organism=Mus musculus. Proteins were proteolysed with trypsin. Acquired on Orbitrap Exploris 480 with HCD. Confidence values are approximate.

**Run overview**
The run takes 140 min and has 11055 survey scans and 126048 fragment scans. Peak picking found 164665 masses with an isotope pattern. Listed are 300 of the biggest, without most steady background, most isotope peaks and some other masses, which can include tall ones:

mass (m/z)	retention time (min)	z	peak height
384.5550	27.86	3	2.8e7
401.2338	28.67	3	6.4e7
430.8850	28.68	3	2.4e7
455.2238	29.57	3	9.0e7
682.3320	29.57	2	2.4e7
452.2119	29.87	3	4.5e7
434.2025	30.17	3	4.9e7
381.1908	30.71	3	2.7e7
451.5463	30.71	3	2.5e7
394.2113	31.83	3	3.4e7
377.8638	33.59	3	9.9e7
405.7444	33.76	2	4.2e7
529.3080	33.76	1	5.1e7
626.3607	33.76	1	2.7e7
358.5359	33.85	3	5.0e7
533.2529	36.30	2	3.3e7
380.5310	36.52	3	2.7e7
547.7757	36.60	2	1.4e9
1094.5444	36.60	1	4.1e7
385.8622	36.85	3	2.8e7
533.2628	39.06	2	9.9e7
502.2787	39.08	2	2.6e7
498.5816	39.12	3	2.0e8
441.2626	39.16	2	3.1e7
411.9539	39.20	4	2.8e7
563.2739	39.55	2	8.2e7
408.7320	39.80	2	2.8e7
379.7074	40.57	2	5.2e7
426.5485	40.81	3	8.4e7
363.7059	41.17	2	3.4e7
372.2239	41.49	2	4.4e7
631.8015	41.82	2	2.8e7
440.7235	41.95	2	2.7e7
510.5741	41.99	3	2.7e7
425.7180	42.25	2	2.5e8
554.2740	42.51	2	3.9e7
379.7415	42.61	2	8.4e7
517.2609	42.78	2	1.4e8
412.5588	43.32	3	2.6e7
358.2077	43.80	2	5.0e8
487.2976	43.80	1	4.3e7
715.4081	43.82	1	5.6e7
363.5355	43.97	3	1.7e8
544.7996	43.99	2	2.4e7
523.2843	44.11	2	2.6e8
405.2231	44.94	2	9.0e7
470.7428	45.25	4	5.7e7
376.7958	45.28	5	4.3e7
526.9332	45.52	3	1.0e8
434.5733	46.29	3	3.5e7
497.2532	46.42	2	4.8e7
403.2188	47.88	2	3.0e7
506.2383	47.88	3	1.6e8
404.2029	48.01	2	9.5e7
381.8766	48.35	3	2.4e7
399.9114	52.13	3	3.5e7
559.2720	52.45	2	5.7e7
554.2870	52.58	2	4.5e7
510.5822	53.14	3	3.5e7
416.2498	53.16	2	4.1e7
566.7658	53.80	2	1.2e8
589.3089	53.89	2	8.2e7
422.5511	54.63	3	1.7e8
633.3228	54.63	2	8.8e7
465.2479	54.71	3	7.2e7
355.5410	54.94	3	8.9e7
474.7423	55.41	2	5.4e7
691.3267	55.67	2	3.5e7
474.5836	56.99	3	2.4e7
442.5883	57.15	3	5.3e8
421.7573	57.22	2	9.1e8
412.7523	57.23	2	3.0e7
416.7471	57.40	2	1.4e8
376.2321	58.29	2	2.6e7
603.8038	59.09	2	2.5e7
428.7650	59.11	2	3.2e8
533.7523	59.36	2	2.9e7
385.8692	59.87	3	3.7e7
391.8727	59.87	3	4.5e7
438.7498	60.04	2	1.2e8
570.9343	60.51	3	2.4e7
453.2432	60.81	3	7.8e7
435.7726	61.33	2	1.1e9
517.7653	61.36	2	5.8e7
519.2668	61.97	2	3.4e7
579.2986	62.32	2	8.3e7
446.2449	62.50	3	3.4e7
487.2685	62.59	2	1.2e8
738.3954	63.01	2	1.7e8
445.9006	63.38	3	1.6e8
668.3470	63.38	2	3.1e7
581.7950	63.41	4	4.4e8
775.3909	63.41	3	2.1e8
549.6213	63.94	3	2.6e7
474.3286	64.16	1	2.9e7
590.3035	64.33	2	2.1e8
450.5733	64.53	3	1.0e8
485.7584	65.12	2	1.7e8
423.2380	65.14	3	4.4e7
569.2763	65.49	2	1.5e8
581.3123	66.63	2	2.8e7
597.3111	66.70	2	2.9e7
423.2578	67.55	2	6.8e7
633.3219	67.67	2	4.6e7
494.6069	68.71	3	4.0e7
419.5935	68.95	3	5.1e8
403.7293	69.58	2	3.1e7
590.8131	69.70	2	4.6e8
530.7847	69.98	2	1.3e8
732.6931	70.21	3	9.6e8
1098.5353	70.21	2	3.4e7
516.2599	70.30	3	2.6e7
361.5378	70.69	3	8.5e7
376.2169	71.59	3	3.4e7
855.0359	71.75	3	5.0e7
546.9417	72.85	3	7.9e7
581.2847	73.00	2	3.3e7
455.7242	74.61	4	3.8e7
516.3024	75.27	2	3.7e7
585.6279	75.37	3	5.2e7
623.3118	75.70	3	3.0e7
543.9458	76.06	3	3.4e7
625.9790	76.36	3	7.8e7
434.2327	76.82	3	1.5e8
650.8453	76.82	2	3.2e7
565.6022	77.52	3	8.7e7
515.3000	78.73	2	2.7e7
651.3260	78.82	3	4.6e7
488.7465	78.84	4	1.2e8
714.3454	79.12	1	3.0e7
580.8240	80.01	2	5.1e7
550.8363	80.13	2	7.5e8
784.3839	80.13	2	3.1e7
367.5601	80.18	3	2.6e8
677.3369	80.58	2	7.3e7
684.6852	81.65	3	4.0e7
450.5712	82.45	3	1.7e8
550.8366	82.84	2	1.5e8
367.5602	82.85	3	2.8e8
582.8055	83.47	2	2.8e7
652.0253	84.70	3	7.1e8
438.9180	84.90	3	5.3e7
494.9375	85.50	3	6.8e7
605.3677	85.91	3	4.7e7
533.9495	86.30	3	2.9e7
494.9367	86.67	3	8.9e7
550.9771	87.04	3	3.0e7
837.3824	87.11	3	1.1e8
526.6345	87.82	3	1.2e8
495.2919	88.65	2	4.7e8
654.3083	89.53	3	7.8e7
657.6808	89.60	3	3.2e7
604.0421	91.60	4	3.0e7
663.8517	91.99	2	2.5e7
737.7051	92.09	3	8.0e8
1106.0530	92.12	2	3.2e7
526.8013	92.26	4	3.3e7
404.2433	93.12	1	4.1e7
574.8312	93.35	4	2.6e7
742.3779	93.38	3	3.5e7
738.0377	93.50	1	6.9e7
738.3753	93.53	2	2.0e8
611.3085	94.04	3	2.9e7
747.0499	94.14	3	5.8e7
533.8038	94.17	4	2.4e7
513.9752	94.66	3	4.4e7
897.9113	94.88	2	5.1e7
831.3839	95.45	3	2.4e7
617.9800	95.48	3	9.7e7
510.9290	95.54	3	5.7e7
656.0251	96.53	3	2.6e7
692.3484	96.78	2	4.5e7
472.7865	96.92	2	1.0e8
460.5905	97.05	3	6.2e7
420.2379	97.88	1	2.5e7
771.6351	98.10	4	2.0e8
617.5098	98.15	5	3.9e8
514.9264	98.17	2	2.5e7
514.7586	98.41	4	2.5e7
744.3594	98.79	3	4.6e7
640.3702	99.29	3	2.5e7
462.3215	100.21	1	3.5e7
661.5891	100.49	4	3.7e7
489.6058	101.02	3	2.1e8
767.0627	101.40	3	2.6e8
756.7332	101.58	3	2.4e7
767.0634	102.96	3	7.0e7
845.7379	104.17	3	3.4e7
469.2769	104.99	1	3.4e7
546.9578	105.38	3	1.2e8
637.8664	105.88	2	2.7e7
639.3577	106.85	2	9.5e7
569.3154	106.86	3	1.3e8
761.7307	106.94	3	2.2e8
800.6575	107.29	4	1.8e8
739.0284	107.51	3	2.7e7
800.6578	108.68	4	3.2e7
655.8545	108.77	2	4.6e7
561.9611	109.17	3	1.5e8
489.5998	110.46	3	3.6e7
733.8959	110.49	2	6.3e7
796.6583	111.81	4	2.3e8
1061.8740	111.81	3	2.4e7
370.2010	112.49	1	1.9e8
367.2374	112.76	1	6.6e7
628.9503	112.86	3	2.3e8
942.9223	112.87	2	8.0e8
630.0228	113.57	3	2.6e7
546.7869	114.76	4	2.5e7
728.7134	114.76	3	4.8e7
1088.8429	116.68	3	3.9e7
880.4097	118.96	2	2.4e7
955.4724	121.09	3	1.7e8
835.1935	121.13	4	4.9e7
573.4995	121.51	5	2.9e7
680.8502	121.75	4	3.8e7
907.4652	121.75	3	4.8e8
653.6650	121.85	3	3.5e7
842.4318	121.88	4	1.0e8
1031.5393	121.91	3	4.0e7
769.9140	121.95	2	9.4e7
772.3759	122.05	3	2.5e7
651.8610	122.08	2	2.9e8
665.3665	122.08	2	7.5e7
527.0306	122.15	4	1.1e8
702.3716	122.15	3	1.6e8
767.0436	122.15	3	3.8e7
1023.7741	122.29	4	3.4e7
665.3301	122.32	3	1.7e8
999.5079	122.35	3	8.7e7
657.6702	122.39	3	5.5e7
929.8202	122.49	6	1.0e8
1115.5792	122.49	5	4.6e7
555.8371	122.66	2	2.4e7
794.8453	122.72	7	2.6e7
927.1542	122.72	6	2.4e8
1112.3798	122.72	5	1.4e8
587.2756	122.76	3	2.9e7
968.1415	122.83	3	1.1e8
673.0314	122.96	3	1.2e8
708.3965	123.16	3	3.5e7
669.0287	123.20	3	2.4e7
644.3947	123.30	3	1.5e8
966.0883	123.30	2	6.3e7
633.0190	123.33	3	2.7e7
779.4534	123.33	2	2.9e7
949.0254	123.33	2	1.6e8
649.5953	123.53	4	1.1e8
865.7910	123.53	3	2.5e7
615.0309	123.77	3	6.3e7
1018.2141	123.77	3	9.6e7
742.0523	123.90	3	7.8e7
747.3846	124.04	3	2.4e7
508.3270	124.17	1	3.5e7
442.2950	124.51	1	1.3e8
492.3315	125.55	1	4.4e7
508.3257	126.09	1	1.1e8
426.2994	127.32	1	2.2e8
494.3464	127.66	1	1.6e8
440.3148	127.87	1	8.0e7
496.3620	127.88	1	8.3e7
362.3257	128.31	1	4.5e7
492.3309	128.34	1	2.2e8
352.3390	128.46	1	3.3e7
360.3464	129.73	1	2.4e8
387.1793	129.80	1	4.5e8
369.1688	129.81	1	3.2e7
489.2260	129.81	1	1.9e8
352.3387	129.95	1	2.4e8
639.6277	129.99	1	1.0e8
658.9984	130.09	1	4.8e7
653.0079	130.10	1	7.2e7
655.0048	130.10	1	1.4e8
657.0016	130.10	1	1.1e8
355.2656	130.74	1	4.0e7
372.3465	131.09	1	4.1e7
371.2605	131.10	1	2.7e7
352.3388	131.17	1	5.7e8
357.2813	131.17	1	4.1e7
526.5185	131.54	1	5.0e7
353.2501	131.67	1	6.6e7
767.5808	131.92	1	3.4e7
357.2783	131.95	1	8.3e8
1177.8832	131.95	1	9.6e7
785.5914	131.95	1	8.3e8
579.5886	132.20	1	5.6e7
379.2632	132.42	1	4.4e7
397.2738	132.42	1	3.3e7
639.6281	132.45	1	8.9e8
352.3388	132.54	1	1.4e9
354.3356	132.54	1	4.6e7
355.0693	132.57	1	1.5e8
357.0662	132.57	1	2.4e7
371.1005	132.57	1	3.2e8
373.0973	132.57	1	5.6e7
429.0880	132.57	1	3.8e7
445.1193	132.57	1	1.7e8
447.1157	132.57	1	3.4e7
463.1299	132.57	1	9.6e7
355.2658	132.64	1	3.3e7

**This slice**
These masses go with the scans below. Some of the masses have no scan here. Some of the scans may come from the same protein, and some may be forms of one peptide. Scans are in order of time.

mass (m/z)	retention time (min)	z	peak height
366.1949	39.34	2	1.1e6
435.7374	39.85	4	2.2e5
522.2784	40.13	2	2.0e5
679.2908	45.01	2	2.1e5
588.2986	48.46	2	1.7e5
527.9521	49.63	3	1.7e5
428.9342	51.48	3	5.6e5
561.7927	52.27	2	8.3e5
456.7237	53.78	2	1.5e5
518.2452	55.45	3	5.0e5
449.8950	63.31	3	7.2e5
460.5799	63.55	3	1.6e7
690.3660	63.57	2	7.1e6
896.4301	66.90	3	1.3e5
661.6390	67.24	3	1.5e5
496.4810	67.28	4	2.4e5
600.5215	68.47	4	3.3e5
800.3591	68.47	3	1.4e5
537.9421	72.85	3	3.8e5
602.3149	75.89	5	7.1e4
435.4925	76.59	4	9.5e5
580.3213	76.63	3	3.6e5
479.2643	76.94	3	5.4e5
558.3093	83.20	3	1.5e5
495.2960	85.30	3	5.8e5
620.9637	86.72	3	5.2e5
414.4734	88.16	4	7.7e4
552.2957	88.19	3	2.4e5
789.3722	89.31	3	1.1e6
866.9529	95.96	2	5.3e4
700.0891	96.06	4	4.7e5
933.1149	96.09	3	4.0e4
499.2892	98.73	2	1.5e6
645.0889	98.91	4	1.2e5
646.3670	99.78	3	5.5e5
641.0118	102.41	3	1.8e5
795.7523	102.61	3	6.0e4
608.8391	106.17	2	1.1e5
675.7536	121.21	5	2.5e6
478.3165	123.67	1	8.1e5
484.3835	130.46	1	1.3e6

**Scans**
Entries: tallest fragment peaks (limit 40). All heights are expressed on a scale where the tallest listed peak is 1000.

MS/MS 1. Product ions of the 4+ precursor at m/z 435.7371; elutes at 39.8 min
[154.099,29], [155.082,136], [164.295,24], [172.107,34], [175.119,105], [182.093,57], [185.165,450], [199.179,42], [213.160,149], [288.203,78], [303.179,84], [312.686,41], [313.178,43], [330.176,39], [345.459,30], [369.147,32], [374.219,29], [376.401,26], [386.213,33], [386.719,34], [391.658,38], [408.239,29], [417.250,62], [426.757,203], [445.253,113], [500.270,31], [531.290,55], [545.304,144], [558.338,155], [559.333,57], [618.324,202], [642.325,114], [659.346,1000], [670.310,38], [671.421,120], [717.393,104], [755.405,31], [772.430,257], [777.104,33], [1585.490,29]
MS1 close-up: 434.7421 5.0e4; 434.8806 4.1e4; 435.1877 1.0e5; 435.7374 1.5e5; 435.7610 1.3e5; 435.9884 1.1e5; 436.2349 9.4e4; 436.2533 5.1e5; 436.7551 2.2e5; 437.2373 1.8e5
Peak assignments: no ion series assigned
Possible peptides: unassigned

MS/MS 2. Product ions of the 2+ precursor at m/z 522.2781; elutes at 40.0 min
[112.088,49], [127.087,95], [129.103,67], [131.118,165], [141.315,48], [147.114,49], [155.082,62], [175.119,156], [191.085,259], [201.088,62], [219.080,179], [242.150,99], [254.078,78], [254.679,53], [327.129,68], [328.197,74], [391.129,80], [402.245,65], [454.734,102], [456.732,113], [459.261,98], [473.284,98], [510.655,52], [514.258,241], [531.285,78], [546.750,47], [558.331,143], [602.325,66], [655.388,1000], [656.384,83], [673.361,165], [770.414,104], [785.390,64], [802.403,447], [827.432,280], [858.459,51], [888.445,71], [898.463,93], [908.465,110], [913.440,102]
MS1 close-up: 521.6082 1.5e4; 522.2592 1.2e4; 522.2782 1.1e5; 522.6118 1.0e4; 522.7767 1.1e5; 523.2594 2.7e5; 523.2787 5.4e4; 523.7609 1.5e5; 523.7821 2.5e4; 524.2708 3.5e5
Peak assignments: 175.119 y1, 402.245 y3, 473.284 y4, 602.325 y5, 673.361 y6, 802.403 y7, 242.150 b2, 913.440 y8-NH3, 456.732 y8-H2O^2, 112.088 imm R-NH3
Possible peptides:
#1 LQEAEANLR (0.99)
Source protein: Rho GTPase-activating protein 45 (Arhgap45, Q3TBD2)

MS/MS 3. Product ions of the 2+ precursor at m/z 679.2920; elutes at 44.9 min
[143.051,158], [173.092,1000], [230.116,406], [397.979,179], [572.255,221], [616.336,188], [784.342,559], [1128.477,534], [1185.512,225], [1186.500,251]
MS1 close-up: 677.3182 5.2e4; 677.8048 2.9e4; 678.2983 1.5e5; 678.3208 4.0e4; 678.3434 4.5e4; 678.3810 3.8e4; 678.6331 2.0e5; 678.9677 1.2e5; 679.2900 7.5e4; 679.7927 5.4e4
Peak assignments: 173.092 y2, 230.116 y3, 572.255 b4, 784.342 b6, 1128.477 b9, 1185.512 b10
Possible peptides:
#1 NWRDPDQTDGPG (0.90)
Source protein: Gelsolin (Gsn, P13020)

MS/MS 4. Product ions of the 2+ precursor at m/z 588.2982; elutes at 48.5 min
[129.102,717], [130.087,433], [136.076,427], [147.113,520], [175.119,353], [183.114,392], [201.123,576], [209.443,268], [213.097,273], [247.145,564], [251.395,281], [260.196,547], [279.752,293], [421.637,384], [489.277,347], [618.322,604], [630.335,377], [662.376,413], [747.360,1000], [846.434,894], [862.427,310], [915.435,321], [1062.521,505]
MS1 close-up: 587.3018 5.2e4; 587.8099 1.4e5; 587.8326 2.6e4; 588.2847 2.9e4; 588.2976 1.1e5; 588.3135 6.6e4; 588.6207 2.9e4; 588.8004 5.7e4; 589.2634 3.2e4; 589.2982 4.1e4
Peak assignments: 175.119 y1, 489.277 y4, 618.322 y5, 747.360 y6, 846.434 y7, 1062.521 y9, 201.123 b2, 183.114 b2-H2O
Possible peptides:
#1 LSEVEESINR (0.99)
Source protein: COMM domain-containing protein 1 (Commd1, Q8K4M5)

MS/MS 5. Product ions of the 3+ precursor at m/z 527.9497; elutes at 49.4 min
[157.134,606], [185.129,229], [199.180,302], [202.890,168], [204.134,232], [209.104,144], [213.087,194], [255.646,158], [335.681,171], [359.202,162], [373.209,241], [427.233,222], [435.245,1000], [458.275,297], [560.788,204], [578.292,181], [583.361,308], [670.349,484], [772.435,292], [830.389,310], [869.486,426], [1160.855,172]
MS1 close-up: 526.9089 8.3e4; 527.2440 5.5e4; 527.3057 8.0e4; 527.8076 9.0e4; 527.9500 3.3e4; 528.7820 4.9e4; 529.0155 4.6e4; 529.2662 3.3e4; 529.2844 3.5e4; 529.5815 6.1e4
Peak assignments: 359.202 y3, 458.275 y4, 670.349 y6, 335.681 y6^2, 583.361 b5
Possible peptides:
#1 RVVIDNTNPDVPSR (0.90)
Source protein: Bifunctional polynucleotide phosphatase/kinase (Pnkp, Q9JLV6)

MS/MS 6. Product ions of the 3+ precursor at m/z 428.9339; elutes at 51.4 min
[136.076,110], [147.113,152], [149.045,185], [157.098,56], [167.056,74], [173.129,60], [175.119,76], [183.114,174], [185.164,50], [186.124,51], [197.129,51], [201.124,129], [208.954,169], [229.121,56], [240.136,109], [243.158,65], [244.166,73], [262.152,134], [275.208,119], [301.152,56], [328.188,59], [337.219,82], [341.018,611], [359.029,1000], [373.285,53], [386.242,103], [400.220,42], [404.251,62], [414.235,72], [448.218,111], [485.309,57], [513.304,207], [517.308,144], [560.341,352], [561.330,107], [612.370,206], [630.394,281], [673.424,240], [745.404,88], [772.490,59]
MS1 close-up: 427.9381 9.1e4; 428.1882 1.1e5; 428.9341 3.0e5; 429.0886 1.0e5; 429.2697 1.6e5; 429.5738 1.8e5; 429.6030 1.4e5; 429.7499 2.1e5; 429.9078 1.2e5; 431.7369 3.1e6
Peak assignments: 147.113 y1, 275.208 y2, 404.251 y3, 560.341 y5, 673.424 y6, 337.219 y6^2, 772.490 y7, 186.124 b2, 301.152 b3, 414.235 b4, 513.304 b5, 612.370 b6, 386.242 y3-H2O, 485.309 y4-H2O, 243.158 y4-H2O^2, 561.330 b11-NH3^2, 328.188 int. DIV
Possible peptides:
#1 GKDIVVLGVEKK (0.99)
Source protein: Proteasome subunit alpha type-7 (Psma7, Q9Z2U0)

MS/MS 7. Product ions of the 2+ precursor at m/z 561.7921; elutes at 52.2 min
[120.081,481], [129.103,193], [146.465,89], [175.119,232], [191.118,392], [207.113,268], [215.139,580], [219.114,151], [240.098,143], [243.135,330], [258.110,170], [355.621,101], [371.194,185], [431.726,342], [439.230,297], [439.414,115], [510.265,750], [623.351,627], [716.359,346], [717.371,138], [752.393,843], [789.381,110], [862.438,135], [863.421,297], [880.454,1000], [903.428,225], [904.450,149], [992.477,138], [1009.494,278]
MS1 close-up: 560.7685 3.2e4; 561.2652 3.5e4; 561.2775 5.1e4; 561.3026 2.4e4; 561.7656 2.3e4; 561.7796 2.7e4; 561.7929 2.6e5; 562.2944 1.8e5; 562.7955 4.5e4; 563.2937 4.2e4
Peak assignments: 175.119 y1, 439.230 y3, 510.265 y4, 623.351 y5, 752.393 y6, 880.454 y7, 1009.494 y8, 243.135 b2, 371.194 b3, 862.438 y7-H2O, 863.421 y7-NH3, 431.726 y7-H2O^2, 992.477 y8-NH3, 215.139 a2, 240.098 int. EQ-H2O, 258.110 int. EQ
Possible peptides:
#1 LEQEIATYR (0.99)
Source protein: Keratin, type I cytoskeletal 14 (KRT14, P02533, Homo sapiens) (or a close relative), a common contaminant

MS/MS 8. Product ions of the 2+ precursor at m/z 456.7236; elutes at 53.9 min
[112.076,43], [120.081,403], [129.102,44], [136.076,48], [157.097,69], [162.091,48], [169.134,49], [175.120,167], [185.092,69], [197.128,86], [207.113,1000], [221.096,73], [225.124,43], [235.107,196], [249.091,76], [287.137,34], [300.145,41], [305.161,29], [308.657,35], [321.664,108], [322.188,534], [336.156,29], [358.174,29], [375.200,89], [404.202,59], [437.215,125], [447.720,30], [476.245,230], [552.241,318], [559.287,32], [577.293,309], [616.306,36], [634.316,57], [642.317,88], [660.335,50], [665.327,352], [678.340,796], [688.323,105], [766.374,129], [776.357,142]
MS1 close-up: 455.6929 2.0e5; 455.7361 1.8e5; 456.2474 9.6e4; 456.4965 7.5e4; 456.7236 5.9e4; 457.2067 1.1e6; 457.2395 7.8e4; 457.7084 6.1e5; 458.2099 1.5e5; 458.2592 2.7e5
Peak assignments: 175.120 y1, 577.293 y5, 678.340 y6, 375.200 y7^2, 235.107 b2, 336.156 b3, 287.137 y2-NH3, 559.287 y5-H2O, 660.335 y6-H2O, 207.113 a2, 447.720 prec-H2O^2, 136.076 imm Y
Possible peptides:
#1 YATSVSER (0.60)
#2 another sequence or form (0.40)
Source protein: Rab11 family-interacting protein 1 (Rab11fip1, Q9D620), if the peptide is right

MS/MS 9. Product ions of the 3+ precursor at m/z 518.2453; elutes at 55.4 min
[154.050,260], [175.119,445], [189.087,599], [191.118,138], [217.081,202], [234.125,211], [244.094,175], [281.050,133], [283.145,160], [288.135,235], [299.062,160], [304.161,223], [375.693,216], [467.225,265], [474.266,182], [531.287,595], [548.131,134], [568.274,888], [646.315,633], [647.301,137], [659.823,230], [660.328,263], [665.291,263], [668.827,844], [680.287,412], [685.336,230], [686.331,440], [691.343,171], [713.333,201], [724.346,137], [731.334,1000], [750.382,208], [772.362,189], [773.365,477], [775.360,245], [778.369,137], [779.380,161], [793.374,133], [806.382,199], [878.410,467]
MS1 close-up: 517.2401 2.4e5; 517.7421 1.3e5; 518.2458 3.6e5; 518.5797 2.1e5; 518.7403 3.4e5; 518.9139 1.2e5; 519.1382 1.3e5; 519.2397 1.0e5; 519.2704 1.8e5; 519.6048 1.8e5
Peak assignments: 175.119 y1, 304.161 y2, 474.266 y4, 531.287 y5, 646.315 y6, 775.360 y7, 668.827 y11^2, 217.081 b2, 665.291 b5, 778.369 b6, 659.823 y11-H2O^2, 724.346 y12-H2O^2, 189.087 a2, 750.382 a6, 660.328 y11-H2O^2 13C
Possible peptides:
#1 SEYRELEDGGLER (0.99)
Source protein: Epoxide hydrolase 1 (Ephx1, Q9D379)

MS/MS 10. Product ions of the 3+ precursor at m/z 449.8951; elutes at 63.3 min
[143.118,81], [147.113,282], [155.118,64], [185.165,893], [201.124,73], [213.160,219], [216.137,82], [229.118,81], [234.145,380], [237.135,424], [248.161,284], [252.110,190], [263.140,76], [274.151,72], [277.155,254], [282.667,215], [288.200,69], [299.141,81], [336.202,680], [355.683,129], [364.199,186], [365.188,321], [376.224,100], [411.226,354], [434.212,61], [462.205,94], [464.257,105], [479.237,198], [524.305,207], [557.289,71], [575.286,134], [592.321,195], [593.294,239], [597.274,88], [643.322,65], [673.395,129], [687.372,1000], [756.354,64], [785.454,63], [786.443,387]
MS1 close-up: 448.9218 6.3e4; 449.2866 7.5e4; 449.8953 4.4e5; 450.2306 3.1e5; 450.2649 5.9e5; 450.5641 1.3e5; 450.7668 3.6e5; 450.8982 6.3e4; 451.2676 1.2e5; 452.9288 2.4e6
Peak assignments: 147.113 y1, 234.145 y2, 464.257 y4, 593.294 y5, 756.354 y6, 365.188 b3, 479.237 b4, 592.321 b5, 216.137 y2-H2O, 462.205 b4-NH3, 575.286 b5-NH3, 434.212 b7-NH3^2
Possible peptides:
#1 LNHNLYEVMSK (0.99)
Source protein: Bridging integrator 2 (Bin2, D3Z6Q9)
Probable co-eluting peptide: IVYLYTK (2+, m/z 450.27): 213.160 b2, 248.161 y2, 376.224 b3, 411.226 y3, 524.305 y4, 687.372 y5, 786.443 y6

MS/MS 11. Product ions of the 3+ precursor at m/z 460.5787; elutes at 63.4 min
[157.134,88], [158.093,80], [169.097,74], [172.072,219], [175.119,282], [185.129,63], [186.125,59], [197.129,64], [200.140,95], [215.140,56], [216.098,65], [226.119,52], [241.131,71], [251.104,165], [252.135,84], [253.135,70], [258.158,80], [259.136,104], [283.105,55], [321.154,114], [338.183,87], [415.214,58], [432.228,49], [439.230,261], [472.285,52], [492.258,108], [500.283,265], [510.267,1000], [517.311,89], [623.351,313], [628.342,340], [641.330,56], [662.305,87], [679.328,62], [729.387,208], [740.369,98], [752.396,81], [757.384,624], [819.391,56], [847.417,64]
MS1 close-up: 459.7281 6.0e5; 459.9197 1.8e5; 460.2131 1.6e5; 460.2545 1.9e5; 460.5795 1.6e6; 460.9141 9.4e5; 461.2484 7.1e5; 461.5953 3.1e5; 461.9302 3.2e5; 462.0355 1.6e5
Compared with scan 7, the neutral mass is about 257.14 Da heavier. Recurring here: that scan's y1, y3, y4, y5 and y6. Shifted by that mass: that scan's b2 to 500.283 (b4 here), b3 to 628.342 (b5 here).
Peak assignments: 175.119 y1, 338.183 y2, 439.230 y3, 510.267 y4, 623.351 y5, 752.396 y6, 258.158 b2, 186.125 b3^2, 500.283 b4, 628.342 b5, 757.384 b6, 158.093 y1-NH3, 321.154 y2-NH3, 492.258 y4-H2O, 241.131 b2-NH3, 472.285 a4, 729.387 a6, 157.134 int. IA-CO, 185.129 int. IA
Possible peptides:
#1 TRLEQEIATYR (0.99)
Source protein: Keratin, type I cytoskeletal 14 (KRT14, P02533, Homo sapiens) (or a close relative), a common contaminant

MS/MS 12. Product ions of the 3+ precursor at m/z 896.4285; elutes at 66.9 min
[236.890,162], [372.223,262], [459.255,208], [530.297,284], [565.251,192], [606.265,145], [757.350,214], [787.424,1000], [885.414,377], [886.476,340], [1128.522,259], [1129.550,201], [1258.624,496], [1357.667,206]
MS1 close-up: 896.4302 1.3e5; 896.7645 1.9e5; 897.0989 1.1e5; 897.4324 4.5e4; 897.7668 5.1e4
Peak assignments: 372.223 y4, 459.255 y5, 530.297 y6, 787.424 y9, 1258.624 y13, 757.350 b6, 885.414 b7, 1128.522 y23-H2O^2, 606.265 b11-H2O^2
Possible peptides:
#1 QREDEVQAGDTTVEDQVGTVASGPAK (0.90)
Source protein: Leucine-rich repeat flightless-interacting protein 1 (Lrrfip1, Q3UZ39)

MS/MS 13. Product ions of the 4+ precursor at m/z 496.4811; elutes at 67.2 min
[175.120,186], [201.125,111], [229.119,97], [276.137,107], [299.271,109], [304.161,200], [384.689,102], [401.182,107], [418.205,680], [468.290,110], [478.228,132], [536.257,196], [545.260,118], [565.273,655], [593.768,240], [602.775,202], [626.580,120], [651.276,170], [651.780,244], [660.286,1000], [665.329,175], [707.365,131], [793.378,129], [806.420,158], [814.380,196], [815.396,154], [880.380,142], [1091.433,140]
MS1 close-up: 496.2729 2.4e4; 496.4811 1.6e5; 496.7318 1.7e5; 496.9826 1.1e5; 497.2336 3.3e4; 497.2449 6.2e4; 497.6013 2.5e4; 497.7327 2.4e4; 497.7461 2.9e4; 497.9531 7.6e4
Peak assignments: 175.120 y1, 304.161 y2, 418.205 y3, 565.273 y4, 229.119 b2, 814.380 b6, 545.260 b8^2, 602.775 b9^2, 660.286 b10^2, 401.182 y3-NH3, 536.257 b8-H2O^2, 593.768 b9-H2O^2, 651.276 b10-H2O^2, 651.780 b10-NH3^2, 201.125 a2, 276.137 int. FQ
Possible peptides:
#1 EVYREHFQDDVFNER (0.99)
Source protein: Nicotinamide phosphoribosyltransferase (Nampt, Q99KQ4)

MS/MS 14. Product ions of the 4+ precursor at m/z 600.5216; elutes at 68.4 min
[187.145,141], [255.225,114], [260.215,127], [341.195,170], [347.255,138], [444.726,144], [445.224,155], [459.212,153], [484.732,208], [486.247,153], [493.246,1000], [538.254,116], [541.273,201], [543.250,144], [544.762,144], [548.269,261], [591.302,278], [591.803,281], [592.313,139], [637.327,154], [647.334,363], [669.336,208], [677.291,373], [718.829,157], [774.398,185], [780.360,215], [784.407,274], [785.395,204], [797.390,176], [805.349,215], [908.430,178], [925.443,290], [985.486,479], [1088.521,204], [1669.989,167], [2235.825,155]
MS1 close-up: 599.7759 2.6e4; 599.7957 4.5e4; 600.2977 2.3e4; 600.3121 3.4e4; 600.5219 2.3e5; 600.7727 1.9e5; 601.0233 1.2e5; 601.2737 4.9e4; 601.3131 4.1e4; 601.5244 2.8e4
Peak assignments: 341.195 y3, 541.273 y5, 669.336 y6, 797.390 y7, 925.443 y8, 1088.521 y9, 544.762 y9^2, 718.829 y12^2, 677.291 b5, 805.349 b6, 780.360 y7-NH3, 908.430 y8-NH3
Possible peptides:
#1 DERFEQSASNFYQQQAEGHK (0.90)
Source protein: Bridging integrator 2 (Bin2, D3Z6Q9)

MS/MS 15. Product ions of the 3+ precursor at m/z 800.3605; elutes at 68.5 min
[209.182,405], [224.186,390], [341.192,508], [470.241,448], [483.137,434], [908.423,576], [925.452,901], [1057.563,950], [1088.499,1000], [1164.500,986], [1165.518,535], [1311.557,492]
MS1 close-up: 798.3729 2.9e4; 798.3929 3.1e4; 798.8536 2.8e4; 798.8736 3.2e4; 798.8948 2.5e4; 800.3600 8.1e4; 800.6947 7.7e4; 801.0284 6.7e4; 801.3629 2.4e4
The same neutral mass as scan 14, at another charge and at about the same time. Shared peaks include scan 14's y3, y8 and y9.
Peak assignments: 341.192 y3, 470.241 y4, 925.452 y8, 1088.499 y9, 1164.500 b10, 1311.557 b11, 908.423 y8-NH3
Possible peptides:
#1 DERFEQSASNFYQQQAEGHK (0.90)
Source protein: Bridging integrator 2 (Bin2, D3Z6Q9)

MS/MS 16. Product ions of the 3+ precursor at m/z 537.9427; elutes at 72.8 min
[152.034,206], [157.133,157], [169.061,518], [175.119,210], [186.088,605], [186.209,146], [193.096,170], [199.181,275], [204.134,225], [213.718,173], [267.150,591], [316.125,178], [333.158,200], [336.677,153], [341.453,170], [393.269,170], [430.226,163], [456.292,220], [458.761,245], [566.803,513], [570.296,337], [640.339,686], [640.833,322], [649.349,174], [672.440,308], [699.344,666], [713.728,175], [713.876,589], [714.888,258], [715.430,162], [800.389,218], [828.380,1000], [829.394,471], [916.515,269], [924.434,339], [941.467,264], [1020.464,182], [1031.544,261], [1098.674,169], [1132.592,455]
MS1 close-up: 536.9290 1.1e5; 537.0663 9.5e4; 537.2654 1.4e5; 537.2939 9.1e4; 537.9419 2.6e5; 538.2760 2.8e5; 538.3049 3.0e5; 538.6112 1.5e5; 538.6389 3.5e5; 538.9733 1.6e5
Peak assignments: 916.515 y8, 458.761 y8^2, 1031.544 y9, 1132.592 y10, 566.803 y10^2, 640.339 y11^2, 713.876 y12^2, 186.088 b2, 333.158 b3, 169.061 b2-NH3, 316.125 b3-NH3
Possible peptides:
#1 GQFFTDSNGREILK (0.90)
Source protein: Lysosomal alpha-mannosidase (Man2b1, O09159)

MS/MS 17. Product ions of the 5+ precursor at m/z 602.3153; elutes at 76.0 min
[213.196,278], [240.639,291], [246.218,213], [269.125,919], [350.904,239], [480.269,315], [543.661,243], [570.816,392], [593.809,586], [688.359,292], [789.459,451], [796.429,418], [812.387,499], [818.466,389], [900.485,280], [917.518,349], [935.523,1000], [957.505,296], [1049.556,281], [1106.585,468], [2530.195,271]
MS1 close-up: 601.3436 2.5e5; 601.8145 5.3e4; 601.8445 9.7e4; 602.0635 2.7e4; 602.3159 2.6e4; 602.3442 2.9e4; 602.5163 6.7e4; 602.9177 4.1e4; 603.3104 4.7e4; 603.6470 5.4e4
Peak assignments: 480.269 y4, 240.639 y4^2, 818.466 y8, 570.816 y11^2, 812.387 b8
Possible peptides:
#1 KGEPAEAEVPSEIKDSSLPPQPAGIPAHR (0.60)
#2 another sequence or form (0.40)
Source protein: FK506-binding protein 15 (Fkbp15, Q6P9Q6), if the peptide is right

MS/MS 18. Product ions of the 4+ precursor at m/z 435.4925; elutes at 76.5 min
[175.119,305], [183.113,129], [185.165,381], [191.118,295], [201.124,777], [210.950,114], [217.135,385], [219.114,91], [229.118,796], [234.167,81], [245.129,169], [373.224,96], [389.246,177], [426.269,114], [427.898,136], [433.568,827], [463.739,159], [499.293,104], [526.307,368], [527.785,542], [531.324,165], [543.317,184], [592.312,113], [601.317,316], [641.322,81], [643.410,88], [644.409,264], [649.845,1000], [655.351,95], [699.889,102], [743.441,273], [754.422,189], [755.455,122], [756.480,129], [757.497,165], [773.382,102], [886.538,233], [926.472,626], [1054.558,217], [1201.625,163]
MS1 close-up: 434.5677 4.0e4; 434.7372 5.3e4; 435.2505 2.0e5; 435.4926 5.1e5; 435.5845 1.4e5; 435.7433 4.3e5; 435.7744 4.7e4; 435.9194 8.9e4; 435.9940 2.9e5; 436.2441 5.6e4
Peak assignments: 175.119 y1, 389.246 y3, 526.307 y4, 655.351 y5, 754.422 y6, 926.472 y8, 463.739 y8^2, 1054.558 y9, 527.785 y9^2, 1201.625 y10, 601.317 y10^2, 649.845 y11^2, 433.568 y11^3, 592.312 y10-H2O^2, 641.322 y11-NH3^2, 185.165 a2, 201.124 int. VE-CO, 217.135 int. PF-CO, 229.118 int. VE, 245.129 int. PF, 373.224 int. PFK
Possible peptides:
#1 IVEVPFKGDVEHTIR (0.99)
Source protein: GMP reductase 2 (Gmpr2, Q99L27)

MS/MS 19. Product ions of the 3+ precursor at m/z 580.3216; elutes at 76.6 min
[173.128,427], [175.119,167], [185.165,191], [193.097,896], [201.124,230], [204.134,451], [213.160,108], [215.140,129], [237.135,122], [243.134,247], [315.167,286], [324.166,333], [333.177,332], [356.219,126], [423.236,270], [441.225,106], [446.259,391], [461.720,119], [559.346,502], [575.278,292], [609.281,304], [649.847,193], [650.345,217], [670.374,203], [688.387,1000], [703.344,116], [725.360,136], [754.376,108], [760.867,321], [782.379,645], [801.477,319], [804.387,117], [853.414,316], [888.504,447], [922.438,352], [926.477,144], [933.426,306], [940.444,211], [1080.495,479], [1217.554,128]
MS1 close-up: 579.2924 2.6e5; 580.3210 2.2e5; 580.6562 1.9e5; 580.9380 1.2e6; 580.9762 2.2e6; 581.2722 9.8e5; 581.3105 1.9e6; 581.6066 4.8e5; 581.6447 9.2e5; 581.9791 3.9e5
Same neutral mass as scan 18, at another charge and at about the same time. Shared peaks include scan 18's y1, y8 and y11^2.
Peak assignments: 175.119 y1, 926.477 y8, 649.847 y11^2, 213.160 b2, 185.165 a2, 650.345 y11^2 13C
Possible peptides:
#1 IVEVPFKGDVEHTIR (0.90)
Source protein: GMP reductase 2 (Gmpr2, Q99L27)
Probable co-eluting peptide: VSHVSTGGGASLELLEGK (3+, m/z 580.98): 204.134 y2, 324.166 b3, 333.177 y3, 423.236 b4, 446.259 y4, 559.346 y5, 688.387 y6, 725.360 b8, 782.379 b9, 801.477 y7, 853.414 b10, 888.504 y8, 940.444 b11

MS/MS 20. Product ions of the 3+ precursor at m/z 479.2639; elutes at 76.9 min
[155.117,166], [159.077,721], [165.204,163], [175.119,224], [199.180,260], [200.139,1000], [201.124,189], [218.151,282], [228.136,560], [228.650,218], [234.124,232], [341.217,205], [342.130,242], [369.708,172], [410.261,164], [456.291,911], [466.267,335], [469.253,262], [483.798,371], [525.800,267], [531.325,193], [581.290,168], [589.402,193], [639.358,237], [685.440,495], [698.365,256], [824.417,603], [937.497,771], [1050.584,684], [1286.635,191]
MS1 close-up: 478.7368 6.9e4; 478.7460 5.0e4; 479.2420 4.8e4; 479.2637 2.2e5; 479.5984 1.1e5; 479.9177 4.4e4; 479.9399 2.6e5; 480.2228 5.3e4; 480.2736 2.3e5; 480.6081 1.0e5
Peak assignments: 218.151 y2, 466.267 y4, 581.290 y5, 824.417 y7, 937.497 y8, 469.253 y8^2, 1050.584 y9, 525.800 y9^2, 639.358 y11^2, 159.077 b2, 200.139 y2-H2O, 201.124 y2-NH3, 228.136 int. NI, 341.217 int. NIL
Possible peptides:
#1 SANILLDKDFTAK (0.99)
Source protein: Interleukin-1 receptor-associated kinase 4 (Irak4, Q8R4K2)

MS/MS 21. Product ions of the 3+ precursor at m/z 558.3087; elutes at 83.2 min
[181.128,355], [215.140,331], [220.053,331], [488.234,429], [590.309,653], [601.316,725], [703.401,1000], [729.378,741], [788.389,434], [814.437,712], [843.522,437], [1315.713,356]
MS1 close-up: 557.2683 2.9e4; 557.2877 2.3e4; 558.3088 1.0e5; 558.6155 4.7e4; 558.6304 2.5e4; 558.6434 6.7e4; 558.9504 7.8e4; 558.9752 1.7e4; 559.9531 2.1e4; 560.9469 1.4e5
Peak assignments: 590.309 y5, 703.401 y6, 488.234 b4, 601.316 b5, 729.378 b6, 814.437 y7-NH3, 215.140 int. LT
Possible peptides:
#1 KETELQLQLTDNLK (0.90)
Source protein: FK506-binding protein 15 (Fkbp15, Q6P9Q6)

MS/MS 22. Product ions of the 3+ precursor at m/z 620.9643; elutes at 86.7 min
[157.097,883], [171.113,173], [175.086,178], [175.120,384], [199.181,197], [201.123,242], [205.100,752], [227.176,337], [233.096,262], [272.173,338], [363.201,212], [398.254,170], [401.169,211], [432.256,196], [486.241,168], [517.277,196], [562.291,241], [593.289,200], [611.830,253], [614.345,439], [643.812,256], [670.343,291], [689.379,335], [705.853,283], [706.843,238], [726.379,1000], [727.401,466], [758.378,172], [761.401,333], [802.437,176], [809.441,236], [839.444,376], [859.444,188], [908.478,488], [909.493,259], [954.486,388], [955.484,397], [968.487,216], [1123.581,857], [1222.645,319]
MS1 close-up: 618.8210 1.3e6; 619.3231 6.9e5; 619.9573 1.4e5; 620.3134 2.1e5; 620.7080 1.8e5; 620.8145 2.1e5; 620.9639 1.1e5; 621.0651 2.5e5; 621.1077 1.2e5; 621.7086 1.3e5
Peak assignments: 175.120 y1, 432.256 y3, 908.478 y7, 1123.581 y9, 562.291 y9^2, 1222.645 y10, 611.830 y10^2, 233.096 b2, 205.100 a2
Possible peptides:
#1 TMENYVSQFSEIKER (0.99)
Source protein: Bridging integrator 2 (Bin2, D3Z6Q9)

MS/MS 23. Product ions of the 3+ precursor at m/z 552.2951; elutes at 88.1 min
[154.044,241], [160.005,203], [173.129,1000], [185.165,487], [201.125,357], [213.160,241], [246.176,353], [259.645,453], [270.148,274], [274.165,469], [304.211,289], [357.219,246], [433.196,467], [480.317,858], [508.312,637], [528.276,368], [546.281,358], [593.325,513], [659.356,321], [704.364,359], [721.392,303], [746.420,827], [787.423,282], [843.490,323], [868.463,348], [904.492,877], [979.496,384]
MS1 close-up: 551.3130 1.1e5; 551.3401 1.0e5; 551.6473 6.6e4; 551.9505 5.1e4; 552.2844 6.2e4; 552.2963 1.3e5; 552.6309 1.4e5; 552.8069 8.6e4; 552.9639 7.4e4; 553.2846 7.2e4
Peak assignments: 246.176 y2, 593.325 y5, 721.392 y6, 868.463 y7, 433.196 b4, 546.281 b5, 659.356 b6, 787.423 b7, 357.219 y3-H2O, 704.364 y6-NH3, 979.496 y8-NH3, 528.276 b5-H2O
Possible peptides:
#1 HAHSILQFQFAEVK (0.99)
Source protein: Leucine-rich repeat flightless-interacting protein 1 (Lrrfip1, Q3UZ39)

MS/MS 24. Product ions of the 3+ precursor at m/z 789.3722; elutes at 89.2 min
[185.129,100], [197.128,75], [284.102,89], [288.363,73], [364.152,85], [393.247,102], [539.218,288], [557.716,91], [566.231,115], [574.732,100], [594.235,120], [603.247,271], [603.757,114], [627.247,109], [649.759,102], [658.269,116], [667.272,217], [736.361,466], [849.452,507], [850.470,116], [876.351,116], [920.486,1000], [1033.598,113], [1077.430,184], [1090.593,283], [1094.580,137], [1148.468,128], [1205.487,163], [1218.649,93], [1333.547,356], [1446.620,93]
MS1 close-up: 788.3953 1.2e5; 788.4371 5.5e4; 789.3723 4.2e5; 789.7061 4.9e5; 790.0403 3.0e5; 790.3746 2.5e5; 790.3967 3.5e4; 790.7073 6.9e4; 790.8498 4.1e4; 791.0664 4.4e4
Peak assignments: 393.247 y3, 197.128 y3^2, 736.361 y6, 849.452 y7, 920.486 y8, 1090.593 y10, 1218.649 y12, 627.247 b6, 1077.430 b10, 539.218 b10^2, 1148.468 b11, 574.732 b11^2, 1205.487 b12, 603.247 b12^2, 1333.547 b14, 667.272 b14^2, 1446.620 b15, 566.231 b11-NH3^2, 594.235 b12-H2O^2, 658.269 b14-H2O^2, 185.129 int. IA, 364.152 int. TFD
Possible peptides:
#1 NSNSHSSTFDAGAGIALNDNFVK (0.90)
Source protein: Glyceraldehyde-3-phosphate dehydrogenase (Gapdh, P16858)

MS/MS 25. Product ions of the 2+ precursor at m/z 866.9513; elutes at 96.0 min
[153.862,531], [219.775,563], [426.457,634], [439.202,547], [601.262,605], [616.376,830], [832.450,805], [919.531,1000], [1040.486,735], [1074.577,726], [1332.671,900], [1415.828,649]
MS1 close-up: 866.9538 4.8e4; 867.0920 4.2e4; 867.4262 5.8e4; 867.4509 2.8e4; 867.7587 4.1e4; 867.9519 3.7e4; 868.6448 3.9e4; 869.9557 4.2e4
Peak assignments: 616.376 y5, 832.450 y7, 1074.577 y9, 1332.671 y11
Possible peptides:
#1 VTSLEEELTDLRAEK (0.90)
Source protein: FK506-binding protein 15 (Fkbp15, Q6P9Q6)

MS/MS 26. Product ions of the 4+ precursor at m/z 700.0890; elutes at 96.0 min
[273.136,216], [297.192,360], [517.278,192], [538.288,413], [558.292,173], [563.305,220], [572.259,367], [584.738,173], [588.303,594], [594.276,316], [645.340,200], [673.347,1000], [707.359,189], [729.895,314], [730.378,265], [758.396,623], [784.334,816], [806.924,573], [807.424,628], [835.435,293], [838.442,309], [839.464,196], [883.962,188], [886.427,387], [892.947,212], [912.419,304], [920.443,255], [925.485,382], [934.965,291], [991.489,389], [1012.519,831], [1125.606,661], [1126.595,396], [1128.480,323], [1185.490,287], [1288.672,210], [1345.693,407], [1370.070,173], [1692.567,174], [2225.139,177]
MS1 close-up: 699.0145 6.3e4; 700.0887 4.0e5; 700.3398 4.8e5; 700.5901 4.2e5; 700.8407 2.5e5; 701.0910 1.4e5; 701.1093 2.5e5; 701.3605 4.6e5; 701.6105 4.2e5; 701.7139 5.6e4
Compared with scan 3, this peptide measures about 1439.76 Da heavier. The peaks in common include scan 3's b4, b6, b9 and b10.
Peak assignments: 517.278 y4, 588.303 y5, 838.442 y7, 925.485 y8, 1012.519 y9, 1125.606 y10, 563.305 y10^2, 1288.672 y11, 1345.693 y12, 673.347 y12^2, 729.895 y13^2, 758.396 y14^2, 806.924 y15^2, 538.288 y15^3, 835.435 y16^2, 892.947 y17^2, 572.259 b4, 784.334 b6, 1128.480 b9, 1185.490 b10, 883.962 y17-H2O^2, 934.965 y18-NH3^2, 584.738 b10-NH3^2, 273.136 a2, 807.424 y15^2 13C
Possible peptides:
#1 NWRDPDQTDGPGLGYLSSHIANVER (0.99)
Source protein: Gelsolin (Gsn, P13020)

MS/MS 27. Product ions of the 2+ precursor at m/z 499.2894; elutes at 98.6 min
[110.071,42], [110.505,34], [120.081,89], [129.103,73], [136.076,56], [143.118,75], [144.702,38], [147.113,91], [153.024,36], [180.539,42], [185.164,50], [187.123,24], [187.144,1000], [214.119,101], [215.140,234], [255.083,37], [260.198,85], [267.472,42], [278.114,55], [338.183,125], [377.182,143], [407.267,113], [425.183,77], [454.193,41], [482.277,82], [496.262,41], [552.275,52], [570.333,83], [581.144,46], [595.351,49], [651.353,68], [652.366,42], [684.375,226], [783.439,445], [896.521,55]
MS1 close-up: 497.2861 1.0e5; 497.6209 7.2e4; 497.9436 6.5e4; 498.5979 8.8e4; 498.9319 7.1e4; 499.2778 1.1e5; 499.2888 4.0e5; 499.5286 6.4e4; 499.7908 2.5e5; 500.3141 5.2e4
Peak assignments: 147.113 y1, 260.198 y2, 407.267 y3, 570.333 y4, 684.375 y5, 783.439 y6, 896.521 y7, 215.140 b2, 129.103 y1-H2O, 187.144 a2, 214.119 int. VN, 278.114 int. NY, 377.182 int. VNY, 425.183 int. NYF, 120.081 imm F, 136.076 imm Y
Possible peptides:
#1 TLVNYFLK (0.99)
Source protein: Lysosomal alpha-mannosidase (Man2b1, O09159)

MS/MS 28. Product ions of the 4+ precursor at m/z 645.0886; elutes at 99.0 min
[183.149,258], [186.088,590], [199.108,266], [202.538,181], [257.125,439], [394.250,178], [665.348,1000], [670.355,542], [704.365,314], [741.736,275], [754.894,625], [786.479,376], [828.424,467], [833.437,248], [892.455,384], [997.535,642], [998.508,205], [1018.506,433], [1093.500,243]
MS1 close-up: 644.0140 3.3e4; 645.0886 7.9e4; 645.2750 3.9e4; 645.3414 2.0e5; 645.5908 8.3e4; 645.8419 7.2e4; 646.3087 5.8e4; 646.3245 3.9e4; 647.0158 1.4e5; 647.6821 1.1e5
Peak assignments: 754.894 y14^2, 828.424 y15^2, 892.455 y16^2, 997.535 y18^2, 665.348 y18^3, 186.088 b2, 257.125 b3
Possible peptides:
#1 NAAVIDPLQFHMGVDRPGVTNVAR (0.90)
Source protein: Ribosomal protein S6 kinase alpha-5 (Rps6ka5, Q8C050)

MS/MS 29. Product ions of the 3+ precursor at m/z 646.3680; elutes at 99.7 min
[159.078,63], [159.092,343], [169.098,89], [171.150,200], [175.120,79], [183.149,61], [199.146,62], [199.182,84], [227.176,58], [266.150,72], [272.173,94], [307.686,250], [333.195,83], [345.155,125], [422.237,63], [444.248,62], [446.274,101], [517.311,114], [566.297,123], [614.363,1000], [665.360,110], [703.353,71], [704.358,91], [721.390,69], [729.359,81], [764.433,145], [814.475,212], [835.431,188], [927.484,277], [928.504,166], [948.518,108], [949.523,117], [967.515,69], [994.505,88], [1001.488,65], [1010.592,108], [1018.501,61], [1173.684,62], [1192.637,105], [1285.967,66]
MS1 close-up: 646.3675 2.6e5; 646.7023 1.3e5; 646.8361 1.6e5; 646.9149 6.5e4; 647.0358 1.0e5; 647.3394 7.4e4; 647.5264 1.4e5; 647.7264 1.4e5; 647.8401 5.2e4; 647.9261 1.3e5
Peak assignments: 175.120 y1, 446.274 y4, 517.311 y5, 614.363 y6, 307.686 y6^2, 814.475 y8, 1010.592 y10, 1173.684 y11, 199.146 b2, 665.360 b6, 764.433 b7, 927.484 b8, 1192.637 b11-H2O, 171.150 a2, 159.078 int. AS, 169.098 int. PA
Possible peptides:
#1 VVLSEHVYPVSLPAASLR (0.99)
Source protein: Mast cell protease-11 (Prss34, Q80UR4)

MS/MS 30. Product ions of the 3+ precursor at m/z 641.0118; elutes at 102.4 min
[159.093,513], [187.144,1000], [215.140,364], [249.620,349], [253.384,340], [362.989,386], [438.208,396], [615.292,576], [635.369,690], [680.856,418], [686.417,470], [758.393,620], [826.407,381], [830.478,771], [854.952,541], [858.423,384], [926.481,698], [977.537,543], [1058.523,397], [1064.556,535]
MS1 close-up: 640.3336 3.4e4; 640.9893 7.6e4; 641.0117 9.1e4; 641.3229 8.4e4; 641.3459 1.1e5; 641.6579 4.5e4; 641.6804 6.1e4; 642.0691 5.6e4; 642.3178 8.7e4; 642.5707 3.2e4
Peak assignments: 686.417 y7, 830.478 y9, 977.537 y10, 1064.556 y11, 758.393 b6, 926.481 b8-H2O, 159.093 imm W
Possible peptides:
#1 KWSIENVSFGSGGALLQK (0.90)
Source protein: Nicotinamide phosphoribosyltransferase (Nampt, Q99KQ4)

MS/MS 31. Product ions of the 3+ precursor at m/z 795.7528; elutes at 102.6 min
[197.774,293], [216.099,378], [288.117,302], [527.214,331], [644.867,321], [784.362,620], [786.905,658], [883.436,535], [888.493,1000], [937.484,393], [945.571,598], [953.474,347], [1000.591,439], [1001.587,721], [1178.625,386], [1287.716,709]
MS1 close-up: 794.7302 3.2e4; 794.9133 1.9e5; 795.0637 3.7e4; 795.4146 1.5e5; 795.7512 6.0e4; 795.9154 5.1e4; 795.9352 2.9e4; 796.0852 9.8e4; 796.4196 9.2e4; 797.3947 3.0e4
Peak assignments: 945.571 y9, 1287.716 y13, 216.099 b2, 527.214 b5, 784.362 b8, 883.436 b9
Possible peptides:
#1 NTSHSSGLVSQPSGTPSAILFLGK (0.90)
Source protein: [F-actin]-monooxygenase MICAL1 (Mical1, Q8VDP3)

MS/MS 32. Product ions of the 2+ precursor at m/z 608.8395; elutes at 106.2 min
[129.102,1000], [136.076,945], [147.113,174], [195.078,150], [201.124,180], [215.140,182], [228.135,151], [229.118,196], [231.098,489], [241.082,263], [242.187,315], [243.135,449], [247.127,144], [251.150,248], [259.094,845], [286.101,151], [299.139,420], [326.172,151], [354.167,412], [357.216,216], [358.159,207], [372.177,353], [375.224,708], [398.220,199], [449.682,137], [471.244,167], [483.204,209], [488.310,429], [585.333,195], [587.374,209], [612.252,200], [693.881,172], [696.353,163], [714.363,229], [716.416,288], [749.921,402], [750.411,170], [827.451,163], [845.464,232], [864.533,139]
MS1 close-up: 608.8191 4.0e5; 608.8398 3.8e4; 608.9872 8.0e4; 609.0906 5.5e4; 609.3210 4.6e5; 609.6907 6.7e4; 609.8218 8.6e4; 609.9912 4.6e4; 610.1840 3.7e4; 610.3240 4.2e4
Peak assignments: no ion series assigned
Possible peptides: unidentified
Part of the spectrum fits: EELEEVIKDI (2+, m/z 608.82): 247.127 y2, 259.094 b2, 372.177 b3, 375.224 y3, 488.310 y4, 587.374 y5, 716.416 y6, 845.464 y7

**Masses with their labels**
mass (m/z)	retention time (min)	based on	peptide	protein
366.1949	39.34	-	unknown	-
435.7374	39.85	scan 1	unknown	-
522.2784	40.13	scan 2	LQEAEANLR	Arhgap45
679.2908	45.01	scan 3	NWRDPDQTDGPG	Gsn
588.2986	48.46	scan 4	LSEVEESINR	Commd1
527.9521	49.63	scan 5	RVVIDNTNPDVPSR	Pnkp
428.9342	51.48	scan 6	GKDIVVLGVEKK	Psma7
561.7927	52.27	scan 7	LEQEIATYR	KRT14 of Homo sapiens (or a close relative), a contaminant
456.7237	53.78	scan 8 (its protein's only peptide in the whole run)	YATSVSER (uncertain)	Rab11fip1, if the peptide is right (rests on one peptide)
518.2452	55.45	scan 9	SEYRELEDGGLER	Ephx1
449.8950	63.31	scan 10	LNHNLYEVMSK	Bin2
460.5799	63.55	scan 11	TRLEQEIATYR	KRT14 of Homo sapiens (or a close relative), a contaminant
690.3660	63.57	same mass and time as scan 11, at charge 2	TRLEQEIATYR	KRT14 of Homo sapiens (or a close relative), a contaminant
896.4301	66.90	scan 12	QREDEVQAGDTTVEDQVGTVASGPAK	Lrrfip1
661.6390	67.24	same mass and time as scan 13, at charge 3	EVYREHFQDDVFNER	Nampt
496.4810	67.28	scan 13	EVYREHFQDDVFNER	Nampt
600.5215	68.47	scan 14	DERFEQSASNFYQQQAEGHK	Bin2
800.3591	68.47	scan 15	DERFEQSASNFYQQQAEGHK	Bin2
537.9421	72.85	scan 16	GQFFTDSNGREILK	Man2b1
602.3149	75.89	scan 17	KGEPAEAEVPSEIKDSSLPPQPAGIPAHR (uncertain)	Fkbp15, if the peptide is right
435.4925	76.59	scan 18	IVEVPFKGDVEHTIR	Gmpr2
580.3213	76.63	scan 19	IVEVPFKGDVEHTIR	Gmpr2
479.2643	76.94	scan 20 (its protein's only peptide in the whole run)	SANILLDKDFTAK	Irak4 (rests on one peptide)
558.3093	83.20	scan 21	KETELQLQLTDNLK	Fkbp15
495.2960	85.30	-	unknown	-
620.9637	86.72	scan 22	TMENYVSQFSEIKER	Bin2
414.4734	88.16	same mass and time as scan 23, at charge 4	HAHSILQFQFAEVK	Lrrfip1
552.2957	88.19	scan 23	HAHSILQFQFAEVK	Lrrfip1
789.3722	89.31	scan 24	NSNSHSSTFDAGAGIALNDNFVK	Gapdh
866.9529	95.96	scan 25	VTSLEEELTDLRAEK	Fkbp15
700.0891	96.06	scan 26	NWRDPDQTDGPGLGYLSSHIANVER	Gsn
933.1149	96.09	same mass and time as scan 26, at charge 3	NWRDPDQTDGPGLGYLSSHIANVER	Gsn
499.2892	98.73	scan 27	TLVNYFLK	Man2b1
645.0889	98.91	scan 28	NAAVIDPLQFHMGVDRPGVTNVAR	Rps6ka5
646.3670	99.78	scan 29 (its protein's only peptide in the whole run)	VVLSEHVYPVSLPAASLR	Prss34 (rests on one peptide)
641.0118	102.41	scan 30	KWSIENVSFGSGGALLQK	Nampt
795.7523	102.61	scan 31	NTSHSSGLVSQPSGTPSAILFLGK	Mical1
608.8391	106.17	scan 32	unknown	-
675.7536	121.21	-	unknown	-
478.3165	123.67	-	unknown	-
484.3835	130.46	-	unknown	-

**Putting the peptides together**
- Scans 3 and 26: 2 peptides of Gelsolin (Gsn, P13020). These scans cover residues 393-417 of its 780 residues.
- Scans 7 and 11: 2 peptides of Keratin, type I cytoskeletal 14 (KRT14, P02533, Homo sapiens), a common contaminant. These scans cover residues 406-416 of its 472 residues. Each could also come from a close relative.
- Scans 10, 14, 15 and 22: 3 peptides of Bridging integrator 2 (Bin2, D3Z6Q9). These scans cover residues 40-59, 124-138 and 227-237 of its 489 residues.
- Scans 12 and 23: 2 peptides of Leucine-rich repeat flightless-interacting protein 1 (Lrrfip1, Q3UZ39). These scans cover residues 169-182 and 407-432 of its 729 residues.
- Scans 13 and 30: 2 peptides of Nicotinamide phosphoribosyltransferase (Nampt, Q99KQ4). These scans cover residues 85-99 and 372-389 of its 491 residues.
- Scans 16 and 27: 2 peptides of Lysosomal alpha-mannosidase (Man2b1, O09159). These scans cover residues 291-298 and 742-755 of its 1013 residues.
- Scans 21 and 25: 2 peptides of FK506-binding protein 15 (Fkbp15, Q6P9Q6). These scans cover residues 663-676 and 720-734 of its 1216 residues. Scan 17 may belong here too.